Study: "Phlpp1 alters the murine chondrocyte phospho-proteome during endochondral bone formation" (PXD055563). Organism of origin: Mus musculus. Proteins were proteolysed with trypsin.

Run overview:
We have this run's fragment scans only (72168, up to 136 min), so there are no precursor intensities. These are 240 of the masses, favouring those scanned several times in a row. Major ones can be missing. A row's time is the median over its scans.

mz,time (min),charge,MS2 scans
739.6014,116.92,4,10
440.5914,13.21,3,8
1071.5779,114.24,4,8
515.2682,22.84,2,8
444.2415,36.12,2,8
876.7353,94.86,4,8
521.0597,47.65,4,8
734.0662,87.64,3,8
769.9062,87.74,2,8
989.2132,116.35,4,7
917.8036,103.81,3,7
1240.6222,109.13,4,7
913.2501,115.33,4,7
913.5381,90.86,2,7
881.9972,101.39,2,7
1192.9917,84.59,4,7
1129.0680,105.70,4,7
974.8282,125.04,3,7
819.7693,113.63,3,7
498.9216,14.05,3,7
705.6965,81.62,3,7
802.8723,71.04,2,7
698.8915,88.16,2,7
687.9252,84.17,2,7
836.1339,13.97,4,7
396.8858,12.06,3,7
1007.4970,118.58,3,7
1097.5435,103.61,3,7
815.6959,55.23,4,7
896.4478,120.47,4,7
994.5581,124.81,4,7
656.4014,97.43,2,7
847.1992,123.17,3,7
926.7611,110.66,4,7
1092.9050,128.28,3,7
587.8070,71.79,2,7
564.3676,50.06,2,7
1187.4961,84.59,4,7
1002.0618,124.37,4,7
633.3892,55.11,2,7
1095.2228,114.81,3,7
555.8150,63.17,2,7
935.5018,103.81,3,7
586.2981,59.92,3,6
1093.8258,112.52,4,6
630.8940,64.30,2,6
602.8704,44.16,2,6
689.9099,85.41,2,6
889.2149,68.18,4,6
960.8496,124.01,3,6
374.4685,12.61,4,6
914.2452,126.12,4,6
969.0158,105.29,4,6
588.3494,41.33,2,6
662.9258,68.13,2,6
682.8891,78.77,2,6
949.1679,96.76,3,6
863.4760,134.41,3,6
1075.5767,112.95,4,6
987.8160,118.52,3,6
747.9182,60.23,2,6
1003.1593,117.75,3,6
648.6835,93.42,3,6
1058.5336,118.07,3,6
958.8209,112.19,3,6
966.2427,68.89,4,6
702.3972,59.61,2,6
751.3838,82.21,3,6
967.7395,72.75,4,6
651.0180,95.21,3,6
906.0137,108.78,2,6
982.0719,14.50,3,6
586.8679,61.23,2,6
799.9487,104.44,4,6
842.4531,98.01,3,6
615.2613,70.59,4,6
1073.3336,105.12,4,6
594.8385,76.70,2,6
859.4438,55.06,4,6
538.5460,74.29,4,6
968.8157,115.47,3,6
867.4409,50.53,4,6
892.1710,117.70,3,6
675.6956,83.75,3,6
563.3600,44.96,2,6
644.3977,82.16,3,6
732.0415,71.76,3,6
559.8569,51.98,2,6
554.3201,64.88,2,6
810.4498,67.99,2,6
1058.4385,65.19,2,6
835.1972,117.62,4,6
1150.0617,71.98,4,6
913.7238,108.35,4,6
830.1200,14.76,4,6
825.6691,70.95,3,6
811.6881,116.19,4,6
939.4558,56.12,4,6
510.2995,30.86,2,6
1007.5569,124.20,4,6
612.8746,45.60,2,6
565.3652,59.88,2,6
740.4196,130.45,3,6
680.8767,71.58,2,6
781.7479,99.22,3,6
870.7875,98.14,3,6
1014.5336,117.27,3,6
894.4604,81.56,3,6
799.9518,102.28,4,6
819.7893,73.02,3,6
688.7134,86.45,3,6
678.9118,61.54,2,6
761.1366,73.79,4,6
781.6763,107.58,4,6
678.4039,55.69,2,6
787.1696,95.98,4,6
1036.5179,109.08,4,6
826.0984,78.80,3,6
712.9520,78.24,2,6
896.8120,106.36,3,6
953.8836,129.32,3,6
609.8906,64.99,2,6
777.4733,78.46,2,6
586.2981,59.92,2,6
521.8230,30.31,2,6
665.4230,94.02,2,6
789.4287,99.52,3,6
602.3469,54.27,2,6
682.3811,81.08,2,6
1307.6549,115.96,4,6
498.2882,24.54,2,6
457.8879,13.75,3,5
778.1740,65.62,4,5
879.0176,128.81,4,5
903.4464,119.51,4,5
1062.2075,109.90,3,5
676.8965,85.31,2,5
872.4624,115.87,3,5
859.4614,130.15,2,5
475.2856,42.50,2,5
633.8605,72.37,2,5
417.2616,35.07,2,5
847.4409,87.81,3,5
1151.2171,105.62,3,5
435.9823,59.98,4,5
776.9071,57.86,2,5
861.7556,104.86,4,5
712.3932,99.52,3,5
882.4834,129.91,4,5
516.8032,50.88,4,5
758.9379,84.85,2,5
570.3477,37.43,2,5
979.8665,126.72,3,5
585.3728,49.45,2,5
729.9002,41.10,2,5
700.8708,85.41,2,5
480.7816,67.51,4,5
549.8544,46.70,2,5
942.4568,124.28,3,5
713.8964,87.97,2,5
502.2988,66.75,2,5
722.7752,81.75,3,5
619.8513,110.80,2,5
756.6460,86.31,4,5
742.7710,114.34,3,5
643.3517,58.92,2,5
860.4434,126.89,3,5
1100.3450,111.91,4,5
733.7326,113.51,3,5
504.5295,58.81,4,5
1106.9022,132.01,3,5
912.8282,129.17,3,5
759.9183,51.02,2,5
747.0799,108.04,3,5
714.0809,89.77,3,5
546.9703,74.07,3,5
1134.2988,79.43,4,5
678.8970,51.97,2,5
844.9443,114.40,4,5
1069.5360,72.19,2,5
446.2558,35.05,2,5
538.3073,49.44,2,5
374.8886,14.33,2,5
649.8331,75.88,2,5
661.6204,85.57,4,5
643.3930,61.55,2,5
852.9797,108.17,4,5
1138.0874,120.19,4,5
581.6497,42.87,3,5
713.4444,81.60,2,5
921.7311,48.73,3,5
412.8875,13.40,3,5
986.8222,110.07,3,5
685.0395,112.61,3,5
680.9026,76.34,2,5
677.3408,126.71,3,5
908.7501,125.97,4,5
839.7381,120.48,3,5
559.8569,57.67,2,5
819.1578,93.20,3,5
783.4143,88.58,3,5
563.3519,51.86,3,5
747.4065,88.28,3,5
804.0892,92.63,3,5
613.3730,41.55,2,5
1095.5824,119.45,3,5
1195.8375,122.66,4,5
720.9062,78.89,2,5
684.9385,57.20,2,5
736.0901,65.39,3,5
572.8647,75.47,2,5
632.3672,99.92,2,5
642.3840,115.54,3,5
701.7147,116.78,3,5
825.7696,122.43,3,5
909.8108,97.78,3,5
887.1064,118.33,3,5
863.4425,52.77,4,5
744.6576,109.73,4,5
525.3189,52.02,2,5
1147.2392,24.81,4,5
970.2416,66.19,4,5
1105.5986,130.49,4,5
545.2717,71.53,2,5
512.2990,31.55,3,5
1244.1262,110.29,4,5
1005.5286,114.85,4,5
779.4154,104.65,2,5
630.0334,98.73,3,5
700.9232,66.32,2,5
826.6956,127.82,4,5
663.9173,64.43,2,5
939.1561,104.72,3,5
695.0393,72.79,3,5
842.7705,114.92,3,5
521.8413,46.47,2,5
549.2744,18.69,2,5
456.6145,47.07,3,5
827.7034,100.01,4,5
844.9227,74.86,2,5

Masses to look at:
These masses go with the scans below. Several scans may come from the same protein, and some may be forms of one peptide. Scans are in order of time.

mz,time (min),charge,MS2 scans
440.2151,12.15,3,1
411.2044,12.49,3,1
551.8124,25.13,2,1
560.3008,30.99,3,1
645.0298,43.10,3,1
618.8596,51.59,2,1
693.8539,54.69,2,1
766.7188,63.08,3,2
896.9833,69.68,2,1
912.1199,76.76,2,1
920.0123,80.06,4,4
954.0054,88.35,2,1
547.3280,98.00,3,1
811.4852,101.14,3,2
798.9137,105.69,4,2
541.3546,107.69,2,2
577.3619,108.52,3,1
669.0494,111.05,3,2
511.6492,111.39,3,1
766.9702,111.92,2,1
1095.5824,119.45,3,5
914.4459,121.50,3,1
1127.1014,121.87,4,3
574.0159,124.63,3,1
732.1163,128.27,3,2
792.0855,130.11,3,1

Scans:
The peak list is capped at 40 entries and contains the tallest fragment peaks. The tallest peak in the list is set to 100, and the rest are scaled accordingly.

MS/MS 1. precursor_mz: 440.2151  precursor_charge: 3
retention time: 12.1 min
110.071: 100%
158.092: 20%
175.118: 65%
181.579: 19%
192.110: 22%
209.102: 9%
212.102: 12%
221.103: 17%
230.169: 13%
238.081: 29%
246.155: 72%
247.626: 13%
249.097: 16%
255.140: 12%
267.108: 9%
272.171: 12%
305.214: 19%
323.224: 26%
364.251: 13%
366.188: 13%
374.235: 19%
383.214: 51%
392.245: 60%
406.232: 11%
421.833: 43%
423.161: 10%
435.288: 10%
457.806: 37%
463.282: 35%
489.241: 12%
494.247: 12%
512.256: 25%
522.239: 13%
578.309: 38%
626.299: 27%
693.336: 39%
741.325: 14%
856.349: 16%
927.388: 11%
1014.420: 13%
What each peak is: 110.071 -> H immonium, 246.155 -> y2, 175.118 -> y1, 392.245 -> b1, 383.214 -> y3, 693.336 -> b4, 578.309 -> b3, 463.282 -> b2, 626.299 -> y5, 512.256 -> y4, 192.110 -> y3²⁺, 158.092 -> y1-NH3, 305.214 -> intact tag, 249.097 -> internal EH-H2O, 856.349 -> y7, 741.325 -> y6, 247.626 -> y4-H2O²⁺, 364.251 -> a1, 366.188 -> y3-NH3, 494.247 -> y4-H2O, 927.388 -> y8, 435.288 -> a2, 267.108 -> internal EH, 209.102 -> internal HA
Suggested sequence: (tmtpro)-SADDNEHAR (prob. 0.99)
Source protein: Amyloid beta precursor like protein 2 (Aplp2, Q06335)

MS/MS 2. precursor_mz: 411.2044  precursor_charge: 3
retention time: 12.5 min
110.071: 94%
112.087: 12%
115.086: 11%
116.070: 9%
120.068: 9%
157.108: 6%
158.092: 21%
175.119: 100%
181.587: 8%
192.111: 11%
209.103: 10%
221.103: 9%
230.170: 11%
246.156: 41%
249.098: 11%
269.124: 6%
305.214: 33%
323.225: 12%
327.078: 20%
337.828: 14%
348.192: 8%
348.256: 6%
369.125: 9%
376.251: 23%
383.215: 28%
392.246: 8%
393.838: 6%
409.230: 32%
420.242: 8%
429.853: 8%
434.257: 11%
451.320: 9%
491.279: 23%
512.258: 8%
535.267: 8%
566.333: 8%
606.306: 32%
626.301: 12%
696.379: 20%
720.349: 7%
Against scan 1, this peptide measures about 87.03 Da lighter. Shared peaks include scan 1's y1, y2, y3, y3²⁺, y4 and y5. Shifted by that mass: that scan's b2 to 376.251 (b1 here), b3 to 491.279 (b2 here), b4 to 606.306 (b3 here).
What each peak is: 175.119 -> y1, 110.071 -> H immonium, 246.156 -> y2, 305.214 -> intact tag, 606.306 -> b3, 383.215 -> y3, 491.279 -> b2, 376.251 -> b1, 158.092 -> y1-NH3, 626.301 -> y5, 112.087 -> R-NH3 immonium, 192.111 -> y3²⁺, 209.103 -> internal HA, 512.258 -> y4, 720.349 -> b4, 348.256 -> a1, 157.108 -> y1-H2O
Suggested sequence: (tmtpro)-ADDNEHAR (prob. 0.99)
Source protein: Amyloid beta precursor like protein 2 (Aplp2, Q06335)

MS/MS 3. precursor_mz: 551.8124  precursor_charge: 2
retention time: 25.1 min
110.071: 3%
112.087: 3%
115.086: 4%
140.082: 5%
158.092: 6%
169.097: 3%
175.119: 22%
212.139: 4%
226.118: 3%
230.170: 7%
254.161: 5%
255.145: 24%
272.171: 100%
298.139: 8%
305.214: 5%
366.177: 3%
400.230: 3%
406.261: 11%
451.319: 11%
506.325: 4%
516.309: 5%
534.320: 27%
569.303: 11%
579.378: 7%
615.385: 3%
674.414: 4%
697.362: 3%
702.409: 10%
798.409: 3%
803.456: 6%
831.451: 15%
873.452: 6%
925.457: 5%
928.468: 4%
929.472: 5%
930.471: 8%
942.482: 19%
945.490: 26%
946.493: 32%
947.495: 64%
What each peak is: 272.171 -> y2, 534.320 -> b2, 255.145 -> y2-NH3, 175.119 -> y1, 831.451 -> b5, 569.303 -> y5, 406.261 -> b1, 702.409 -> b4, 298.139 -> internal PAE, 158.092 -> y1-NH3, 803.456 -> a5, 305.214 -> intact tag, 516.309 -> b2-H2O, 254.161 -> y2-H2O, 506.325 -> a2, 674.414 -> a4, 697.362 -> y6, 169.097 -> internal PA, 112.087 -> R-NH3 immonium, 226.118 -> internal QP
Suggested sequence: (tmtpro)-TQPAEPR (prob. 0.99)
Source protein: U3 small nucleolar RNA-associated protein 18 homolog (Utp18, Q5SSI6)

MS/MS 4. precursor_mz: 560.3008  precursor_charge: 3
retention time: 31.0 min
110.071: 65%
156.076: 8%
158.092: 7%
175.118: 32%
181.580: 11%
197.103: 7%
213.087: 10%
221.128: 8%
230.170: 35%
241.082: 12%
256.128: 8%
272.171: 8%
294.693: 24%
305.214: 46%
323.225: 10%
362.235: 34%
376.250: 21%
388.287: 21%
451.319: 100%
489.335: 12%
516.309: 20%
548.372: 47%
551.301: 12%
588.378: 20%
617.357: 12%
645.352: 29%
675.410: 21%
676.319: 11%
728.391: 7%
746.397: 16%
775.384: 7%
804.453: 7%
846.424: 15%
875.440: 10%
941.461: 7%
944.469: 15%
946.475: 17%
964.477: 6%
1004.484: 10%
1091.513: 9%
What each peak is: 451.319 -> y1, 110.071 -> H immonium, 305.214 -> intact tag, 362.235 -> b1, 645.352 -> b4, 294.693 -> y2²⁺, 675.410 -> y3, 588.378 -> y2, 516.309 -> b3, 746.397 -> b5, 617.357 -> a4, 875.440 -> b6, 1004.484 -> b7, 1091.513 -> b8, 728.391 -> b5-H2O, 804.453 -> y4
Suggested sequence: (tmtpro)-GPGETEESHK(tmtpro) (prob. 0.99)
Source protein: Hyaluronan synthase 2 (Has2, P70312)

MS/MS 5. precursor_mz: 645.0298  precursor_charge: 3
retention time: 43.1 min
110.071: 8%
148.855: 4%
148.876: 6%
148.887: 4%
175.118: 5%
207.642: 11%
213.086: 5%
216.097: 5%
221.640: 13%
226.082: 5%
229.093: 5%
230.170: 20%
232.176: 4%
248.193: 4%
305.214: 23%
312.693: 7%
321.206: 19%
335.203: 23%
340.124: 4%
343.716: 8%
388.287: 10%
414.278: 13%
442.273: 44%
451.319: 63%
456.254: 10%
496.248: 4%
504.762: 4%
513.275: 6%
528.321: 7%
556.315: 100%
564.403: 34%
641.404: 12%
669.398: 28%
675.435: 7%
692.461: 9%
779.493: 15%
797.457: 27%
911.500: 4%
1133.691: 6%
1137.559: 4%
What each peak is: 556.315 -> b2, 451.319 -> y1, 442.273 -> b1, 564.403 -> y2, 669.398 -> b3, 797.457 -> b4, 335.203 -> b3²⁺, 305.214 -> intact tag, 779.493 -> y4, 414.278 -> a1, 221.640 -> b1²⁺, 641.404 -> a3, 456.254 -> b5²⁺, 692.461 -> y3, 110.071 -> H immonium, 675.435 -> y3-NH3, 528.321 -> a2, 513.275 -> b6²⁺, 229.093 -> internal NN, 216.097 -> internal SQ, 1137.559 -> b7-NH3, 504.762 -> b6-NH3²⁺, 911.500 -> b5
Suggested sequence: (tmtpro)-HNLQNNESQLK(tmtpro) (prob. 0.99)
Source protein: Structural maintenance of chromosomes protein 2 (Smc2, Q8CG48)

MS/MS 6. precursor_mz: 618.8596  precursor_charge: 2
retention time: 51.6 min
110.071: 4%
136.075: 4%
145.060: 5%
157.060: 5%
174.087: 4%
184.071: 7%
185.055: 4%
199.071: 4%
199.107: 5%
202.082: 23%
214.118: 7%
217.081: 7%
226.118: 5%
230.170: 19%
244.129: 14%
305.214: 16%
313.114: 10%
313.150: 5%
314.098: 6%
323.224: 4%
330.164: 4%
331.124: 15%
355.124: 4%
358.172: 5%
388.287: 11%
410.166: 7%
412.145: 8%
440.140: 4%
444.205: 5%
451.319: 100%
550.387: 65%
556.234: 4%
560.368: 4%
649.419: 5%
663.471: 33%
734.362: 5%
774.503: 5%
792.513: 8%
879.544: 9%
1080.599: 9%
What each peak is: 451.319 -> y1, 550.387 -> y2, 663.471 -> y3, 202.082 -> internal NS, 305.214 -> intact tag, 331.124 -> internal NSE, 244.129 -> b3, 313.114 -> internal NSE-H2O, 879.544 -> y5, 792.513 -> y4, 184.071 -> internal NS-H2O, 214.118 -> internal VN, 217.081 -> internal SE, 226.118 -> b3-H2O, 774.503 -> y4-H2O, 444.205 -> internal NSEL, 358.172 -> b4, 145.060 -> b2, 174.087 -> internal NS-CO, 199.071 -> internal SE-H2O, 330.164 -> internal SEL, 556.234 -> b6-H2O
Suggested sequence: SGVNSELVK(tmtpro) (prob. 0.99)
Source protein: Protein DEK (Dek, Q7TNV0)

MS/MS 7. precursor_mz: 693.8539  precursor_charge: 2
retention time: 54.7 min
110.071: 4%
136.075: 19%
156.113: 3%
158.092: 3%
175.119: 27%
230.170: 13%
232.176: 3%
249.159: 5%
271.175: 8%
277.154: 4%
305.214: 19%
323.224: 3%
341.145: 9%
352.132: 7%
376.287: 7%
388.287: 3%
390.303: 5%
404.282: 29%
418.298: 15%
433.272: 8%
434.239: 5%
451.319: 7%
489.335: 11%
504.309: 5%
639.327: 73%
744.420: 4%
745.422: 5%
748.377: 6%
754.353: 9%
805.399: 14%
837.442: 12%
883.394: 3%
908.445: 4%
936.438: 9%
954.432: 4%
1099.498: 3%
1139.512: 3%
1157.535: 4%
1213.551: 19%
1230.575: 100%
What each peak is: 639.327 -> y5, 175.119 -> y1, 136.075 -> Y immonium, 305.214 -> intact tag, 805.399 -> b5, 754.353 -> y6, 936.438 -> b6, 433.272 -> b1, 271.175 -> y2-NH3, 352.132 -> internal GMY, 748.377 -> b4, 504.309 -> b2, 434.239 -> y3-NH3, 954.432 -> y8, 908.445 -> a6, 158.092 -> y1-NH3, 1099.498 -> b7, 883.394 -> y7
Suggested sequence: (tmtpro)-QAEN(deam)GMYIR (prob. 0.99)
Source protein: Multifunctional protein CAD (Cad, B2RQC6)

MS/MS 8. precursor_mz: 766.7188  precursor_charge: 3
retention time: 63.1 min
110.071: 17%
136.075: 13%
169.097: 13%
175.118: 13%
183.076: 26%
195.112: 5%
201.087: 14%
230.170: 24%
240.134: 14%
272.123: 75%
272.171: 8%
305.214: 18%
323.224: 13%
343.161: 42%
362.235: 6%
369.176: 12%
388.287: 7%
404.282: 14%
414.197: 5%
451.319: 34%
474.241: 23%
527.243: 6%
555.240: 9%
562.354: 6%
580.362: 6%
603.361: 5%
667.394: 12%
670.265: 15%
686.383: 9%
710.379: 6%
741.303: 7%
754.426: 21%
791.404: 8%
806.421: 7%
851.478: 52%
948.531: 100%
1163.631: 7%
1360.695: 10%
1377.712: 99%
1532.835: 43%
What each peak is: 948.531 -> y6, 272.123 -> b3, 851.478 -> y5, 343.161 -> b4, 451.319 -> y1, 183.076 -> b2-H2O, 754.426 -> y4, 305.214 -> intact tag, 201.087 -> b2, 240.134 -> internal AAP, 169.097 -> internal AP, 667.394 -> y3, 369.176 -> internal PAAE, 555.240 -> internal PAAEGE, 580.362 -> y2, 562.354 -> y2-H2O, 195.112 -> internal PP, 414.197 -> b5
Suggested sequence: (ac)-SAAAAPAAEGEDAPVPPSSEK(tmtpro) (prob. 0.99)
Source protein: Protein DEK (Dek, Q7TNV0)

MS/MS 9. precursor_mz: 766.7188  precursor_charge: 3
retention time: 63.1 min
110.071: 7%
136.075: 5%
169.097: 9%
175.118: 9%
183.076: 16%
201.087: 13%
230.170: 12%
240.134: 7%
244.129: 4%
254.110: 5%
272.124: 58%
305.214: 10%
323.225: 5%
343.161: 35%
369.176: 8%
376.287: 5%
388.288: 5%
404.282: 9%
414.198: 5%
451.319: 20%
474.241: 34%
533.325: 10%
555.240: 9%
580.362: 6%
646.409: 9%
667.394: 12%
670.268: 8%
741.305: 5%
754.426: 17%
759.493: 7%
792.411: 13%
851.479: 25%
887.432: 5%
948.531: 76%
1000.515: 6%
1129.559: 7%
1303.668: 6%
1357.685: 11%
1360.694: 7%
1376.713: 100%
The same precursor as scan 8 and at about the same time. The peaks in common include that scan's b4, b5, y1, y2, y3, y4, y5 and y6.
What each peak is: 948.531 -> y6, 272.124 -> b3, 343.161 -> b4, 851.479 -> y5, 451.319 -> y1, 754.426 -> y4, 183.076 -> b2-H2O, 201.087 -> b2, 667.394 -> y3, 305.214 -> intact tag, 169.097 -> internal AP, 555.240 -> internal PAAEGE, 369.176 -> internal PAAE, 240.134 -> internal AAP, 580.362 -> y2, 254.110 -> b3-H2O, 414.198 -> b5, 244.129 -> a3
Suggested sequence: (ac)-SAAAAPAAEGEDAPVPPSSEK(tmtpro) (prob. 0.99)
Source protein: Protein DEK (Dek, Q7TNV0)
Looks chimeric with: (tmtpro)-VEIIANDQGNR (2+), giving 175.118 -> y1, 474.241 -> y4, 533.325 -> b2, 646.409 -> b3, 759.493 -> b4, 887.432 -> y8, 1000.515 -> y9, 1129.559 -> y10

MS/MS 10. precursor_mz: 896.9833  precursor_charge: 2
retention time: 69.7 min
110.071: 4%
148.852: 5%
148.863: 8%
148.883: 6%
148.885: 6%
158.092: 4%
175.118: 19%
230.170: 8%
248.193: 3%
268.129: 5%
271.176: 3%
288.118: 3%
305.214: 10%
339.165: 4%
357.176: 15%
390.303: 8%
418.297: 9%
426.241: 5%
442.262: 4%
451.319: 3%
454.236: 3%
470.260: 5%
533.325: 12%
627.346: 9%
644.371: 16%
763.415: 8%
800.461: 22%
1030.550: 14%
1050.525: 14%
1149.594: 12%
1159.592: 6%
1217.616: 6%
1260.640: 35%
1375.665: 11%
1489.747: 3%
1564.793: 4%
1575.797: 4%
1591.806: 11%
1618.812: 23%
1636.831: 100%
What each peak is: 1260.640 -> y12, 800.461 -> y8, 175.118 -> y1, 644.371 -> y6, 357.176 -> internal PSTA, 1030.550 -> y10, 1050.525 -> b7, 533.325 -> b2, 1149.594 -> b8, 1375.665 -> y13, 305.214 -> intact tag, 627.346 -> y6-NH3, 418.297 -> b1, 763.415 -> b4, 390.303 -> a1, 1159.592 -> y11, 470.260 -> internal PSTAI, 158.092 -> y1-NH3, 271.176 -> y2-NH3, 288.118 -> internal TEG
Suggested sequence: (tmtpro)-LDTETEGVPSTAIR (prob. 0.99)
Source protein: Cyclin-dependent kinase 2 (Cdk2, P97377)

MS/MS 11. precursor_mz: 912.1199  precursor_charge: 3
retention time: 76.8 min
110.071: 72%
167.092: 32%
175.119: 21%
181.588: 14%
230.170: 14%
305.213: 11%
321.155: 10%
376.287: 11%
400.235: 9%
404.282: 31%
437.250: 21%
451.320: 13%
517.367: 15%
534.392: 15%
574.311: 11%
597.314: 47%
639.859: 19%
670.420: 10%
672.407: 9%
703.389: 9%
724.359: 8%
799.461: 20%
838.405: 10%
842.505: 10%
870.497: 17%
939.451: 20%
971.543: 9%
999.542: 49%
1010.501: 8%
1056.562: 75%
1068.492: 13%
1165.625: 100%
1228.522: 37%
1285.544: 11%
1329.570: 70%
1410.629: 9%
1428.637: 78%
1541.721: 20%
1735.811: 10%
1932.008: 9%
What each peak is: 1428.637 -> y12, 1056.562 -> b7, 110.071 -> H immonium, 1329.570 -> y11, 999.542 -> b6, 597.314 -> b8²⁺, 1228.522 -> y10, 404.282 -> b1, 437.250 -> y3, 175.119 -> y1, 939.451 -> y8, 1541.721 -> y13, 799.461 -> b4, 870.497 -> b5, 517.367 -> b2, 1068.492 -> y9, 305.213 -> intact tag, 376.287 -> a1, 670.420 -> b3, 321.155 -> y2-NH3, 842.505 -> a5, 838.405 -> y7, 1735.811 -> y15, 703.389 -> b10²⁺, 971.543 -> a6, 400.235 -> b4²⁺, 1410.629 -> y12-H2O, 724.359 -> y6
Suggested sequence: (tmtpro)-VLH(ox)EAEGHIVTC(cam)ETNTGEVYR (prob. 0.90)
Source protein: Small nuclear ribonucleoprotein Sm D3 (Snrpd3, P62320)

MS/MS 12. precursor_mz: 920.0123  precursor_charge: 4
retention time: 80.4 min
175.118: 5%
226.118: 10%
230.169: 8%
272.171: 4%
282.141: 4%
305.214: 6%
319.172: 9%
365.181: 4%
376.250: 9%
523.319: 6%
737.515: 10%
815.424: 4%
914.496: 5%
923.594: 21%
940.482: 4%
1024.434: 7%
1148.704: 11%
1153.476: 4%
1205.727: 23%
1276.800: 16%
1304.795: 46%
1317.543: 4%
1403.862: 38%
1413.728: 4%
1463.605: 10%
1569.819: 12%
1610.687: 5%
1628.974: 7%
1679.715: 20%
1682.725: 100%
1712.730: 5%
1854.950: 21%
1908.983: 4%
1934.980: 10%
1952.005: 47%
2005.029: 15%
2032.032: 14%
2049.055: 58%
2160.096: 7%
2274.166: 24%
What each peak is: 2049.055 -> y19, 1952.005 -> y18, 1304.795 -> b6, 1403.862 -> b7, 2274.166 -> y21, 1205.727 -> b5, 1854.950 -> y17, 923.594 -> b2, 1276.800 -> a6, 2032.032 -> y19-NH3, 1569.819 -> y14, 1148.704 -> b4, 1934.980 -> y18-NH3, 737.515 -> b1, 226.118 -> internal PQ, 319.172 -> y5-NH3²⁺, 1628.974 -> b9, 2160.096 -> y20-NH3, 305.214 -> intact tag, 175.118 -> y1, 272.171 -> y2, 940.482 -> y8-NH3
Suggested sequence: (tmtpro)-K(tmtpro)WPQGVVPQPPPSTPATTEITTTPERPR (prob. 0.90)
Source protein: Multifunctional protein CAD (Cad, B2RQC6)

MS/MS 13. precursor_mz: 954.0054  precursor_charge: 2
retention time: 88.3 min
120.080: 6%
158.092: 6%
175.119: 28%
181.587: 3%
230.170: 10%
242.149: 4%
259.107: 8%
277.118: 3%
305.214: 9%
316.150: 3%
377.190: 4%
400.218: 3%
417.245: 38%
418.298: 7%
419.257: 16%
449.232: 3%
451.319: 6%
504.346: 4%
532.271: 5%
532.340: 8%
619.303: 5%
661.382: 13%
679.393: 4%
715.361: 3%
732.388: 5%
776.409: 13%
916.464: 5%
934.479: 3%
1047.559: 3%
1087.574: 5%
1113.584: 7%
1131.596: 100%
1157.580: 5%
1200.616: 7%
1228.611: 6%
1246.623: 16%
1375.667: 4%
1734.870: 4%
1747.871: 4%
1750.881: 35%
What each peak is: 1131.596 -> y10, 417.245 -> y3, 175.119 -> y1, 419.257 -> b1, 1246.623 -> y11, 776.409 -> b4, 661.382 -> b3, 305.214 -> intact tag, 532.340 -> b2, 1113.584 -> y10-H2O, 1228.611 -> y11-H2O, 158.092 -> y1-NH3, 732.388 -> y6, 619.303 -> y5, 916.464 -> b6-H2O, 532.271 -> y4, 242.149 -> internal LQ, 1375.667 -> y12, 504.346 -> a2, 400.218 -> y3-NH3, 316.150 -> internal LSD, 934.479 -> b6, 1047.559 -> b7, 715.361 -> y6-NH3
Suggested sequence: (tmtpro)-NLEN(deam)GTLQLSDLER (prob. 0.99)
Source protein: Serine/threonine-protein kinase 24 (Stk24, Q99KH8)

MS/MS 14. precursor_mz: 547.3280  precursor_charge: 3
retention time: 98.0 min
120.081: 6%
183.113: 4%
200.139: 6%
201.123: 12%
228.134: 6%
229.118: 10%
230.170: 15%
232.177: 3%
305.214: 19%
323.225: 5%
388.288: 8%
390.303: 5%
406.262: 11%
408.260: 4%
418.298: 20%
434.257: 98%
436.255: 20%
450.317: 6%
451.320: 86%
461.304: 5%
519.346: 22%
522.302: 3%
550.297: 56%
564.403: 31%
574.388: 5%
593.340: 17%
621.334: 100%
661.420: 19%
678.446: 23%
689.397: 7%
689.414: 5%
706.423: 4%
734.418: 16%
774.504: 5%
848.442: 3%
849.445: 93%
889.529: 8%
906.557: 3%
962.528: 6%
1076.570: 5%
What each peak is: 621.334 -> b3, 849.445 -> b5, 451.320 -> y1, 550.297 -> b2, 564.403 -> y2, 678.446 -> y3, 436.255 -> b1, 661.420 -> y3-NH3, 305.214 -> intact tag, 593.340 -> a3, 734.418 -> b4, 201.123 -> internal LD-CO, 229.118 -> internal LD, 889.529 -> y5-NH3, 200.139 -> internal LN-CO, 962.528 -> b6, 228.134 -> internal LN, 774.504 -> y4-NH3, 1076.570 -> b7, 706.423 -> a4, 408.260 -> a1, 906.557 -> y5, 522.302 -> a2
Suggested sequence: (tmtpro)-MNALDLNLK(tmtpro) (prob. 0.99)
Source protein: Heme oxygenase 2 (Hmox2, O70252)

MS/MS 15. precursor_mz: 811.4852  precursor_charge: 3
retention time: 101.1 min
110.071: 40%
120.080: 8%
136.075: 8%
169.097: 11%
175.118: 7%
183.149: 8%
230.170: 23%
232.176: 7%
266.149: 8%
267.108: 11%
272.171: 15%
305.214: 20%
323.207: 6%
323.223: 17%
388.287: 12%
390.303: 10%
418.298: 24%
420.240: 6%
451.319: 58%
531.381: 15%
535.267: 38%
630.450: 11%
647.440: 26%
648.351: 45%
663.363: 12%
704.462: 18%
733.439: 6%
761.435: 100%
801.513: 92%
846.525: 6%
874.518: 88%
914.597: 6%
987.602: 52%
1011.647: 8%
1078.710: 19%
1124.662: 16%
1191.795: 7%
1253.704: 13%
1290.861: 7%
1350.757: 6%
What each peak is: 761.435 -> b4, 801.513 -> y5, 874.518 -> b5, 451.319 -> y1, 987.602 -> b6, 648.351 -> b3, 110.071 -> H immonium, 535.267 -> b2, 647.440 -> y3, 305.214 -> intact tag, 704.462 -> y4, 1124.662 -> b7, 1253.704 -> b8, 267.108 -> internal HE, 169.097 -> internal PA, 266.149 -> internal PAP, 1011.647 -> y7, 733.439 -> a4, 420.240 -> b1, 914.597 -> y6, 846.525 -> a5, 1350.757 -> b9
Suggested sequence: (tmtpro)-DDILIIHEPAPLPGPVK(tmtpro) (prob. 0.99)
Source protein: UPF0606 protein KIAA1549 (Kiaa1549, Q68FD9)

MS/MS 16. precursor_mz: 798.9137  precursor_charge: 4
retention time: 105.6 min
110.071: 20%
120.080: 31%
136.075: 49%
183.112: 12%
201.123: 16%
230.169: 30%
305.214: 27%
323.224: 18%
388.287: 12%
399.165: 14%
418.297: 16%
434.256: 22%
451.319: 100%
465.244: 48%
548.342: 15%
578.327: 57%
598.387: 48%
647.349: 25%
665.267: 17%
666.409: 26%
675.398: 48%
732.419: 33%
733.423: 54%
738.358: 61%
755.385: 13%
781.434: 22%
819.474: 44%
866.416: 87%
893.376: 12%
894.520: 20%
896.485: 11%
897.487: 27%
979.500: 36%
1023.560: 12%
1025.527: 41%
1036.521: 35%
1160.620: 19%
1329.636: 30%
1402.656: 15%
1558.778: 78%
What each peak is: 451.319 -> y1, 866.416 -> b4, 1558.778 -> y10, 738.358 -> b3, 578.327 -> b2, 465.244 -> b1, 979.500 -> b5, 1036.521 -> b6, 305.214 -> intact tag, 666.409 -> y3, 781.434 -> y4, 110.071 -> H immonium, 894.520 -> y5, 1160.620 -> y7, 665.267 -> internal PWDHE, 201.123 -> internal VT, 399.165 -> internal PWD, 1023.560 -> y6, 183.112 -> internal VT-H2O
Suggested sequence: (tmtpro)-C(cam)LC(cam)QLGAEVTVVPWDHELDSQK(tmtpro) (prob. 0.99)
Source protein: Multifunctional protein CAD (Cad, B2RQC6)

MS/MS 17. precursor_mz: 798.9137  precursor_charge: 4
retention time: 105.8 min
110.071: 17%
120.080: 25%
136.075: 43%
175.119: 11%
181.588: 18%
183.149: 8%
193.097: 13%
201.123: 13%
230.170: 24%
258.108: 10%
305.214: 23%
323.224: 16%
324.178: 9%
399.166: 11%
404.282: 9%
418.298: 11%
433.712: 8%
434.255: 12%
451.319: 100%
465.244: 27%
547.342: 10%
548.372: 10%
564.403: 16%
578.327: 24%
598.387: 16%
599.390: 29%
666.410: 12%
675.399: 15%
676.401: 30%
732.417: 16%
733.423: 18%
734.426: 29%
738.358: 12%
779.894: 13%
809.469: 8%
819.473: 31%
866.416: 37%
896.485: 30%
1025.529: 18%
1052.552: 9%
Same precursor as scan 16 and at about the same time. The peaks in common include scan 16's b1, b2, b3, b4, y1 and y3.
What each peak is: 451.319 -> y1, 866.416 -> b4, 465.244 -> b1, 578.327 -> b2, 305.214 -> intact tag, 110.071 -> H immonium, 779.894 -> y10²⁺, 666.410 -> y3, 738.358 -> b3, 399.166 -> internal PWD, 258.108 -> internal GAE
Suggested sequence: (tmtpro)-C(cam)LC(cam)QLGAEVTVVPWDHELDSQK(tmtpro) (prob. 0.90)
Source protein: Multifunctional protein CAD (Cad, B2RQC6)

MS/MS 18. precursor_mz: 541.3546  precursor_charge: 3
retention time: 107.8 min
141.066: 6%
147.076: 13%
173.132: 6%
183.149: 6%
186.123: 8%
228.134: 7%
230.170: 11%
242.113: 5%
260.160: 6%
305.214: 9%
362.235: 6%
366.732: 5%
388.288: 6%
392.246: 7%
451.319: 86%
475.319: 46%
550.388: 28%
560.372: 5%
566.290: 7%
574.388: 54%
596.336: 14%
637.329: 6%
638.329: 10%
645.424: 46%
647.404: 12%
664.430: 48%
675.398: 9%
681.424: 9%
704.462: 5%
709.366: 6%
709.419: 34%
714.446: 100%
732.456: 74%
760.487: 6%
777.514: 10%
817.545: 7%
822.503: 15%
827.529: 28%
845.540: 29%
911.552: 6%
What each peak is: 714.446 -> b5-H2O, 451.319 -> y1, 732.456 -> b5, 574.388 -> b3, 664.430 -> y3, 475.319 -> b2, 645.424 -> b4, 845.540 -> b6, 550.388 -> y2, 827.529 -> b6-H2O, 647.404 -> y3-NH3, 777.514 -> y4, 305.214 -> intact tag, 817.545 -> a6, 228.134 -> internal IN, 760.487 -> y4-NH3, 362.235 -> b1, 704.462 -> a5
Suggested sequence: (tmtpro)-GLVASLINVK(tmtpro) (prob. 0.99)
Source protein: Structural maintenance of chromosomes protein 2 (Smc2, Q8CG48)

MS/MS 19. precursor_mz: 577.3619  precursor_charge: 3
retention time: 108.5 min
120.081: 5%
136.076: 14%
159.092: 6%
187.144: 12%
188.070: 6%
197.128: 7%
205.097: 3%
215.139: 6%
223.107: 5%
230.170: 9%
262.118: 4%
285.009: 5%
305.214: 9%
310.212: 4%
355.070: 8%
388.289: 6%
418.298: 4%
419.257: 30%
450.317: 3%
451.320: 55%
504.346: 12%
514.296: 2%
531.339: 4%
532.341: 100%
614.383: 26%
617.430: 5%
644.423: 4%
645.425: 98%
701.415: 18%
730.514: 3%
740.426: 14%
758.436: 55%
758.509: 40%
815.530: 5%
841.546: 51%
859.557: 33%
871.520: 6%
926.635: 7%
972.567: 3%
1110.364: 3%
What each peak is: 532.341 -> b2, 645.425 -> b3, 451.320 -> y1, 758.436 -> y4, 841.546 -> b5-H2O, 758.509 -> b4, 859.557 -> b5, 419.257 -> b1, 614.383 -> y2, 701.415 -> y3, 740.426 -> y4-H2O, 136.076 -> Y immonium, 504.346 -> a2, 187.144 -> internal LT-CO, 305.214 -> intact tag, 197.128 -> internal LT-H2O, 871.520 -> y5, 215.139 -> internal LT, 617.430 -> a3, 730.514 -> a4, 972.567 -> y6
Suggested sequence: (tmtpro)-NILLTIGSYK(tmtpro) (prob. 0.99)
Source protein: Multifunctional protein CAD (Cad, B2RQC6)

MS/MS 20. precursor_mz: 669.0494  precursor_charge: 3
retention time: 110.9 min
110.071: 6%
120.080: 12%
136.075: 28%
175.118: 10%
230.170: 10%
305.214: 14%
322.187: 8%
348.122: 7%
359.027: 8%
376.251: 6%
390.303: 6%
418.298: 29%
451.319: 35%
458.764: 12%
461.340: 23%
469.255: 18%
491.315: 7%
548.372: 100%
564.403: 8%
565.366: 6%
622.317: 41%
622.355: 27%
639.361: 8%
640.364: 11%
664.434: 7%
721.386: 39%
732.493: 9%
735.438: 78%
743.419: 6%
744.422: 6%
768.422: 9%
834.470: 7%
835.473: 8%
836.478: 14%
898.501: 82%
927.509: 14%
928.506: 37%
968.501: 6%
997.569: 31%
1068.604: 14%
What each peak is: 548.372 -> y2, 898.501 -> b5, 735.438 -> b4, 451.319 -> y1, 997.569 -> b6, 136.075 -> Y immonium, 622.355 -> b3, 305.214 -> intact tag, 1068.604 -> b7, 491.315 -> b2, 348.122 -> internal AEM(ox)
Suggested sequence: (tmtpro)-SVMLYVAEM(ox)IPK(tmtpro) (prob. 0.99)
Source protein: Signal recognition particle 19 kDa protein (Srp19, Q9D104)

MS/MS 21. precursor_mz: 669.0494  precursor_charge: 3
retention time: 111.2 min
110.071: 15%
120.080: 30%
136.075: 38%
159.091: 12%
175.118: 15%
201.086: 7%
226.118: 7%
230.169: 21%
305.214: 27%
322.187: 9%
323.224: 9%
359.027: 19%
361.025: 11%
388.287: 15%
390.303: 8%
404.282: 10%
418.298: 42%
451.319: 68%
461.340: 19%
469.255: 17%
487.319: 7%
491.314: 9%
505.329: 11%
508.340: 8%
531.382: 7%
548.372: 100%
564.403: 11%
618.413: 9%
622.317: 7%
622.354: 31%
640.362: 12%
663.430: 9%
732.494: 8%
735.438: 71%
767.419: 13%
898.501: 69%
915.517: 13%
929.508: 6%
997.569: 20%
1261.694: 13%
The same precursor as scan 20 and at about the same time. Shared peaks include that scan's b2, b3, b4, b5, b6, y1 and y2.
What each peak is: 548.372 -> y2, 735.438 -> b4, 898.501 -> b5, 451.319 -> y1, 136.075 -> Y immonium, 622.354 -> b3, 305.214 -> intact tag, 997.569 -> b6, 491.314 -> b2, 201.086 -> internal AE
Suggested sequence: (tmtpro)-SVMLYVAEM(ox)IPK(tmtpro) (prob. 0.98)
Source protein: Signal recognition particle 19 kDa protein (Srp19, Q9D104)

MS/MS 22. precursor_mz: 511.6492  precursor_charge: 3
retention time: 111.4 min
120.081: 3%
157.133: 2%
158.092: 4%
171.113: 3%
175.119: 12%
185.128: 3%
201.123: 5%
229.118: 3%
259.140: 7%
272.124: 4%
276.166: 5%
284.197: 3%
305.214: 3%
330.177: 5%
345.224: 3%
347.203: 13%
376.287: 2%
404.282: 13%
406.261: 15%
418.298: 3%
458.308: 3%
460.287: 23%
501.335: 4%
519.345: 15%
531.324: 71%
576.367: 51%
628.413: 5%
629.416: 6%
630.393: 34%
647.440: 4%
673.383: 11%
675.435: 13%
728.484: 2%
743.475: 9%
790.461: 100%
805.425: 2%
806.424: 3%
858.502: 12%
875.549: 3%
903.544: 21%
What each peak is: 790.461 -> b5, 531.324 -> y5, 576.367 -> b3, 630.393 -> y6, 460.287 -> y4, 903.544 -> b6, 406.261 -> b1, 519.345 -> b2, 675.435 -> b4, 347.203 -> y3, 858.502 -> y8, 175.119 -> y1, 743.475 -> y7, 259.140 -> y2-NH3, 201.123 -> internal DL-CO, 330.177 -> y3-NH3, 276.166 -> y2, 272.124 -> internal GVD, 158.092 -> y1-NH3, 501.335 -> b2-H2O, 647.440 -> a4, 305.214 -> intact tag, 185.128 -> internal AL, 284.197 -> internal LVA, 229.118 -> internal DL, 171.113 -> internal LG, 875.549 -> a6, 157.133 -> internal AL-CO
Suggested sequence: (tmtpro)-TLGVDLVALATR (prob. 0.99)
Source protein: Multifunctional protein CAD (Cad, B2RQC6)

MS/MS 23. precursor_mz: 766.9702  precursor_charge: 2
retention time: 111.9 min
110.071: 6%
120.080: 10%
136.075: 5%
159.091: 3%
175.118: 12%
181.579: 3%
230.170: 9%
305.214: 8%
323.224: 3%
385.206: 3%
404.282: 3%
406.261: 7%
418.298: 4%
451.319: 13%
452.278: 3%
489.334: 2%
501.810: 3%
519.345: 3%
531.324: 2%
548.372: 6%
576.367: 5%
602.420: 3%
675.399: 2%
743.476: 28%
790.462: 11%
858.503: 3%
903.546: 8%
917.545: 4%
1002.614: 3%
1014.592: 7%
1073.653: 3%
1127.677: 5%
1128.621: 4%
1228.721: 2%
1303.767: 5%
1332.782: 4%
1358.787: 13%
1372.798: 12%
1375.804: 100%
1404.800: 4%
Same neutral mass as scan 22, at another charge. Recurring here: scan 22's b2, b3, b5, b6, y1, y5, y7 and y8.
What each peak is: 743.476 -> y7, 175.118 -> y1, 790.462 -> b5, 903.546 -> b6, 305.214 -> intact tag, 406.261 -> b1, 1014.592 -> y10, 548.372 -> a3, 1127.677 -> y11, 576.367 -> b3, 1073.653 -> b8, 858.503 -> y8, 385.206 -> internal LGVD, 1002.614 -> b7, 519.345 -> b2, 531.324 -> y5
Suggested sequence: (tmtpro)-TLGVDLVALATR (prob. 0.99)
Source protein: Multifunctional protein CAD (Cad, B2RQC6)

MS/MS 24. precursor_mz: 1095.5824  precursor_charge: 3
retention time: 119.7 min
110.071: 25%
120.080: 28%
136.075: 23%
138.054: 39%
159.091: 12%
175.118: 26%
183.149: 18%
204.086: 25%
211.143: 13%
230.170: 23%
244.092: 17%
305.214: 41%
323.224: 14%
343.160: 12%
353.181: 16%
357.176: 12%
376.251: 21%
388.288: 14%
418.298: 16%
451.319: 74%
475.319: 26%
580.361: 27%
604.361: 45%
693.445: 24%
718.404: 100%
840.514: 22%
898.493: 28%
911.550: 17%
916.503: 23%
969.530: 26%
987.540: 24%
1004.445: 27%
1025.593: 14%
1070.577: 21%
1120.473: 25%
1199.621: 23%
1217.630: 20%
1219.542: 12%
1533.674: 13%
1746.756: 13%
What each peak is: 718.404 -> b4, 451.319 -> y1, 604.361 -> b3, 305.214 -> intact tag, 898.493 -> b6-H2O, 120.080 -> F immonium, 580.361 -> y2, 969.530 -> b7-H2O, 475.319 -> b2, 987.540 -> b7, 693.445 -> y3, 916.503 -> b6, 1199.621 -> b9-H2O, 840.514 -> y4, 1070.577 -> b8-H2O, 376.251 -> b1, 1217.630 -> b9, 244.092 -> internal EN, 911.550 -> y5, 1025.593 -> y6, 343.160 -> internal VEN, 357.176 -> internal IQD
Suggested sequence: (tmtpro)-AVENPTATEIQDVC(cam)SAVGLNAFLEK(tmtpro) (prob. 0.99)
Source protein: Signal recognition particle 19 kDa protein (Srp19, Q9D104)

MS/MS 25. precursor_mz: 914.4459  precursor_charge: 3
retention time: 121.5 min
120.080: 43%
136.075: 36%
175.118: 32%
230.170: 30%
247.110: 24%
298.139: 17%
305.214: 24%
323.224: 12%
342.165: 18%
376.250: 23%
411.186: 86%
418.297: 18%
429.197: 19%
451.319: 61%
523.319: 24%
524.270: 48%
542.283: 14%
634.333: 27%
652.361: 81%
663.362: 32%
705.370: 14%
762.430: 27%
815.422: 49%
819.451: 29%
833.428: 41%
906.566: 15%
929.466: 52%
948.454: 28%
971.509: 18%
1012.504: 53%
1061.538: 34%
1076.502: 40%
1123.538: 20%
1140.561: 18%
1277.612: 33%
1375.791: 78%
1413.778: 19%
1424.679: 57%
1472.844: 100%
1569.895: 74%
What each peak is: 652.361 -> b3, 1424.679 -> y13, 1012.504 -> b6-CH4SO, 929.466 -> b5, 815.422 -> b4, 120.080 -> F immonium, 833.428 -> y8, 1076.502 -> b6, 136.075 -> Y immonium, 1061.538 -> y10, 1277.612 -> y12, 175.118 -> y1, 948.454 -> y9, 634.333 -> y6, 523.319 -> b2, 305.214 -> intact tag, 376.250 -> b1, 1140.561 -> b7-CH4SO, 705.370 -> y7
Suggested sequence: (tmtpro)-AFEYNM(ox)QIFSELDQAGSMLAR (prob. 0.99)
Source protein: Heme oxygenase 2 (Hmox2, O70252)

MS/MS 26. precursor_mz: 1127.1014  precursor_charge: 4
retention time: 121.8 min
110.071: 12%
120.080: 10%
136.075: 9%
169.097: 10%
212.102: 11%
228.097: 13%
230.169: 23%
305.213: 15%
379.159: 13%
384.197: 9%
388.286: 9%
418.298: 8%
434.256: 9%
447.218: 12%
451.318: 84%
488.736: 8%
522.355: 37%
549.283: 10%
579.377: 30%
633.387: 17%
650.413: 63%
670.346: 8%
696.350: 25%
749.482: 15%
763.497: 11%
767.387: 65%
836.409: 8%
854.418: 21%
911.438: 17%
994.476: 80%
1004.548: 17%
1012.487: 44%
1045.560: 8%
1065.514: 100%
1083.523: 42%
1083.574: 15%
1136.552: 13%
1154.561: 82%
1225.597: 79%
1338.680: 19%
What each peak is: 1065.514 -> b8-H2O, 451.318 -> y1, 1154.561 -> b9, 994.476 -> b7-H2O, 1225.597 -> b10, 767.387 -> b4, 650.413 -> y3, 1012.487 -> b7, 1083.523 -> b8, 579.377 -> y2, 696.350 -> b3, 854.418 -> b5, 1338.680 -> b11, 911.438 -> b6, 633.387 -> y3-NH3, 305.213 -> intact tag, 1136.552 -> b9-H2O, 212.102 -> internal PN, 763.497 -> y4, 549.283 -> b2, 120.080 -> F immonium, 169.097 -> internal AP, 434.256 -> b1, 836.409 -> b5-H2O
Suggested sequence: (tmtpro)-EDFASGTAAALAGGVTMVC(cam)AMPNTRPPIIDAPALALAQK(tmtpro) (prob. 0.90)
Source protein: Multifunctional protein CAD (Cad, B2RQC6)

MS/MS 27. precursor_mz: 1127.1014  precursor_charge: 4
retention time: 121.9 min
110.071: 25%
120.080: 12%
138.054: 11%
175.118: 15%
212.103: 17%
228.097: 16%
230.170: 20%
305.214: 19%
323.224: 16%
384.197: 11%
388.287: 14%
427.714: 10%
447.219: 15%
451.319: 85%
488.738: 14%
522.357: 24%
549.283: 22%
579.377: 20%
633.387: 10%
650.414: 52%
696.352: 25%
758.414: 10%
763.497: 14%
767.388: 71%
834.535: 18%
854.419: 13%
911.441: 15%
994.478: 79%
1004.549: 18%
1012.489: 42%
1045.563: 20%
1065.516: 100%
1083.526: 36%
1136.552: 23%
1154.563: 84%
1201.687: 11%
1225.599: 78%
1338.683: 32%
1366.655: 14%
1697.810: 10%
The same precursor as scan 26 and at about the same time. Shared peaks include that scan's b8, b9, b10, b11, y1, y2, y3 and y4.
What each peak is: 1065.516 -> b8-H2O, 451.319 -> y1, 1154.563 -> b9, 994.478 -> b7-H2O, 1225.599 -> b10, 767.388 -> b4, 650.414 -> y3, 1012.489 -> b7, 1083.526 -> b8, 1338.683 -> b11, 696.352 -> b3, 1136.552 -> b9-H2O, 549.283 -> b2, 579.377 -> y2, 305.214 -> intact tag, 834.535 -> y5, 212.103 -> internal PN, 911.441 -> b6, 763.497 -> y4, 854.419 -> b5, 120.080 -> F immonium, 633.387 -> y3-NH3
Suggested sequence: (tmtpro)-EDFASGTAAALAGGVTMVC(cam)AMPNTRPPIIDAPALALAQK(tmtpro) (prob. 0.90)
Source protein: Multifunctional protein CAD (Cad, B2RQC6)

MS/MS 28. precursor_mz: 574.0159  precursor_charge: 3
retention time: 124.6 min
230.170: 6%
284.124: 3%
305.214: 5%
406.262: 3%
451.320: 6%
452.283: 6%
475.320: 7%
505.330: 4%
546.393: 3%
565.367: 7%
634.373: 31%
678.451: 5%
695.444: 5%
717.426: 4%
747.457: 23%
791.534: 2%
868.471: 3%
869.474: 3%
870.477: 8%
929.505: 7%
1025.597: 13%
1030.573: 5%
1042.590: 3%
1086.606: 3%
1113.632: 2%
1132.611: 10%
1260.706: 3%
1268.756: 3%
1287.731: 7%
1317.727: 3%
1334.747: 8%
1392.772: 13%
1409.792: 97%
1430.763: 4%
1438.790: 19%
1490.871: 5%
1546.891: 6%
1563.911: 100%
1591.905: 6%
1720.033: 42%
What each peak is: 1720.033 -> parent, 1025.597 -> b6, 929.505 -> y5, 565.367 -> b2, 451.320 -> y1, 452.283 -> b1, 305.214 -> intact tag, 678.451 -> b3, 695.444 -> y3, 1042.590 -> y6, 546.393 -> y2-H2O, 1268.756 -> y8, 791.534 -> b4
Suggested sequence: (tmtpro)-FLILPDMLK(tmtpro), carrying a sodium ion in place of a proton (+21.982 Da) at an undetermined site (prob. 0.40)
Source protein: Small nuclear ribonucleoprotein Sm D3 (Snrpd3, P62320), if the peptide is right

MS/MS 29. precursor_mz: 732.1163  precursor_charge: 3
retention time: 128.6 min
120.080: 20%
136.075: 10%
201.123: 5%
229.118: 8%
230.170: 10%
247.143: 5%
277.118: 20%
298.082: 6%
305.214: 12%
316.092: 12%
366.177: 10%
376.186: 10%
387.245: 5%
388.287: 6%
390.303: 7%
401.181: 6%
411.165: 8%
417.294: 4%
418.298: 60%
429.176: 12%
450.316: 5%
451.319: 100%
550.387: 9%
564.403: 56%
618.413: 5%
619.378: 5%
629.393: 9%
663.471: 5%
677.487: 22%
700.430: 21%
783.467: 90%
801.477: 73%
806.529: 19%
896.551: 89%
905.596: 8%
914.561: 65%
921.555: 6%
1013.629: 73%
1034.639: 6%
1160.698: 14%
What each peak is: 451.319 -> y1, 896.551 -> b7-H2O, 801.477 -> b6, 1013.629 -> b8, 914.561 -> b7, 418.298 -> b1, 564.403 -> y2, 677.487 -> y3, 700.430 -> b5, 277.118 -> internal FE, 120.080 -> F immonium, 806.529 -> y4, 1160.698 -> b9, 305.214 -> intact tag, 376.186 -> internal VFE, 629.393 -> b4, 905.596 -> y5, 229.118 -> internal EV, 390.303 -> a1, 1034.639 -> y6, 247.143 -> internal VF, 201.123 -> internal EV-CO
Suggested sequence: (tmtpro)-IPGGATLVFEVELLK(tmtpro) (prob. 0.99)
Source protein: Peptidyl-prolyl cis-trans isomerase FKBP2 (Fkbp2, P45878)

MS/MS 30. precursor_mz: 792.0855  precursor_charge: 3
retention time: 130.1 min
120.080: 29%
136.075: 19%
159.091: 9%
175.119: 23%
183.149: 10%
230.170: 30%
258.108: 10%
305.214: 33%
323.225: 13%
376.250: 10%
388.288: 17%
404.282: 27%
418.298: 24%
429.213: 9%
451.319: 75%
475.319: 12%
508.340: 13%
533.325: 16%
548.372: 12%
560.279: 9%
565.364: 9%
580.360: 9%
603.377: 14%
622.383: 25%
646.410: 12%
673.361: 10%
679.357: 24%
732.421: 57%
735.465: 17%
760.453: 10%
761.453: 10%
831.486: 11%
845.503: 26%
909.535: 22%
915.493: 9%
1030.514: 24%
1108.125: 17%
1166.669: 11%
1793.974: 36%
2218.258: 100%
What each peak is: 732.421 -> b4, 305.214 -> intact tag, 404.282 -> b1, 845.503 -> b5, 1030.514 -> y8, 175.119 -> y1, 603.377 -> b3, 475.319 -> b2, 673.361 -> y5, 915.493 -> y7, 560.279 -> y4
Suggested sequence: (tmtpro)-VAQEIQEEIDELLQEQR (prob. 0.99)
Source protein: Amyloid beta precursor like protein 2 (Aplp2, Q06335)

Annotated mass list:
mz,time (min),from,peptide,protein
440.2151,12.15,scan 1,(tmtpro)-SADDNEHAR,Aplp2
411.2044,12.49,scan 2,(tmtpro)-ADDNEHAR,Aplp2
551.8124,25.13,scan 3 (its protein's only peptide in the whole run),(tmtpro)-TQPAEPR,Utp18 (rests on one peptide)
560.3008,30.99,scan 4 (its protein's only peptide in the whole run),(tmtpro)-GPGETEESHK(tmtpro),Has2 (rests on one peptide)
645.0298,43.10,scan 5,(tmtpro)-HNLQNNESQLK(tmtpro),Smc2
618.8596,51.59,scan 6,SGVNSELVK(tmtpro),Dek
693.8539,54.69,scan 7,(tmtpro)-QAEN(deam)GMYIR,Cad
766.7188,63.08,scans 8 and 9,(ac)-SAAAAPAAEGEDAPVPPSSEK(tmtpro),Dek
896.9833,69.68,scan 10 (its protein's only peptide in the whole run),(tmtpro)-LDTETEGVPSTAIR,Cdk2 (rests on one peptide)
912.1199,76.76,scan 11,(tmtpro)-VLH(ox)EAEGHIVTC(cam)ETNTGEVYR,Snrpd3
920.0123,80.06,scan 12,(tmtpro)-K(tmtpro)WPQGVVPQPPPSTPATTEITTTPERPR,Cad
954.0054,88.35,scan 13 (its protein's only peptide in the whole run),(tmtpro)-NLEN(deam)GTLQLSDLER,Stk24 (rests on one peptide)
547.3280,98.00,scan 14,(tmtpro)-MNALDLNLK(tmtpro),Hmox2
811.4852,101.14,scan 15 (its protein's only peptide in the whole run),(tmtpro)-DDILIIHEPAPLPGPVK(tmtpro),Kiaa1549 (rests on one peptide)
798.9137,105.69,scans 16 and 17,(tmtpro)-C(cam)LC(cam)QLGAEVTVVPWDHELDSQK(tmtpro),Cad
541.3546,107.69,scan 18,(tmtpro)-GLVASLINVK(tmtpro),Smc2
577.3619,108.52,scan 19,(tmtpro)-NILLTIGSYK(tmtpro),Cad
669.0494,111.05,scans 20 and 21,(tmtpro)-SVMLYVAEM(ox)IPK(tmtpro),Srp19
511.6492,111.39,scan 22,(tmtpro)-TLGVDLVALATR,Cad
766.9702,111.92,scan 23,(tmtpro)-TLGVDLVALATR,Cad
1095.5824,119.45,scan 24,(tmtpro)-AVENPTATEIQDVC(cam)SAVGLNAFLEK(tmtpro),Srp19
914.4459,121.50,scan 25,(tmtpro)-AFEYNM(ox)QIFSELDQAGSMLAR,Hmox2
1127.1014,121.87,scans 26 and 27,(tmtpro)-EDFASGTAAALAGGVTMVC(cam)AMPNTRPPIIDAPALALAQK(tmtpro),Cad
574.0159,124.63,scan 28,(tmtpro)-FLILPDMLK(tmtpro) with a sodium ion in place of a proton (+21.982 Da); the site is not settled (only a guess),"Snrpd3, if the peptide is right"
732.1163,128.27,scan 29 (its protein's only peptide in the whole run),(tmtpro)-IPGGATLVFEVELLK(tmtpro),Fkbp2 (rests on one peptide)
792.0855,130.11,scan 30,(tmtpro)-VAQEIQEEIDELLQEQR,Aplp2

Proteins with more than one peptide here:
- Scans 1, 2 and 30: 3 peptides of Amyloid beta precursor like protein 2 (Aplp2, Q06335). These scans cover residues 325-333 and 497-513 of its 707 residues.
- Scans 5 and 18: 2 peptides of Structural maintenance of chromosomes protein 2 (Smc2, Q8CG48). These scans cover residues 524-533 and 899-909 of its 1191 residues.
- Scans 6, 8 and 9: 2 peptides of Protein DEK (Dek, Q7TNV0). These scans cover residues 2-22 and 173-181 of its 380 residues.
- Scans 7, 12, 16, 17, 19, 22, 23, 26 and 27: 6 peptides of Multifunctional protein CAD (Cad, B2RQC6). These scans cover residues 192-213, 1229-1240, 1314-1323, 1483-1521, 1811-1838 and 2206-2214 of its 2225 residues.
- Scans 14 and 25: 2 peptides of Heme oxygenase 2 (Hmox2, O70252). These scans cover residues 205-213 and 225-245 of its 315 residues.
- Scans 20, 21 and 24: 2 peptides of Signal recognition particle 19 kDa protein (Srp19, Q9D104). These scans cover residues 40-64 and 103-114 of its 144 residues.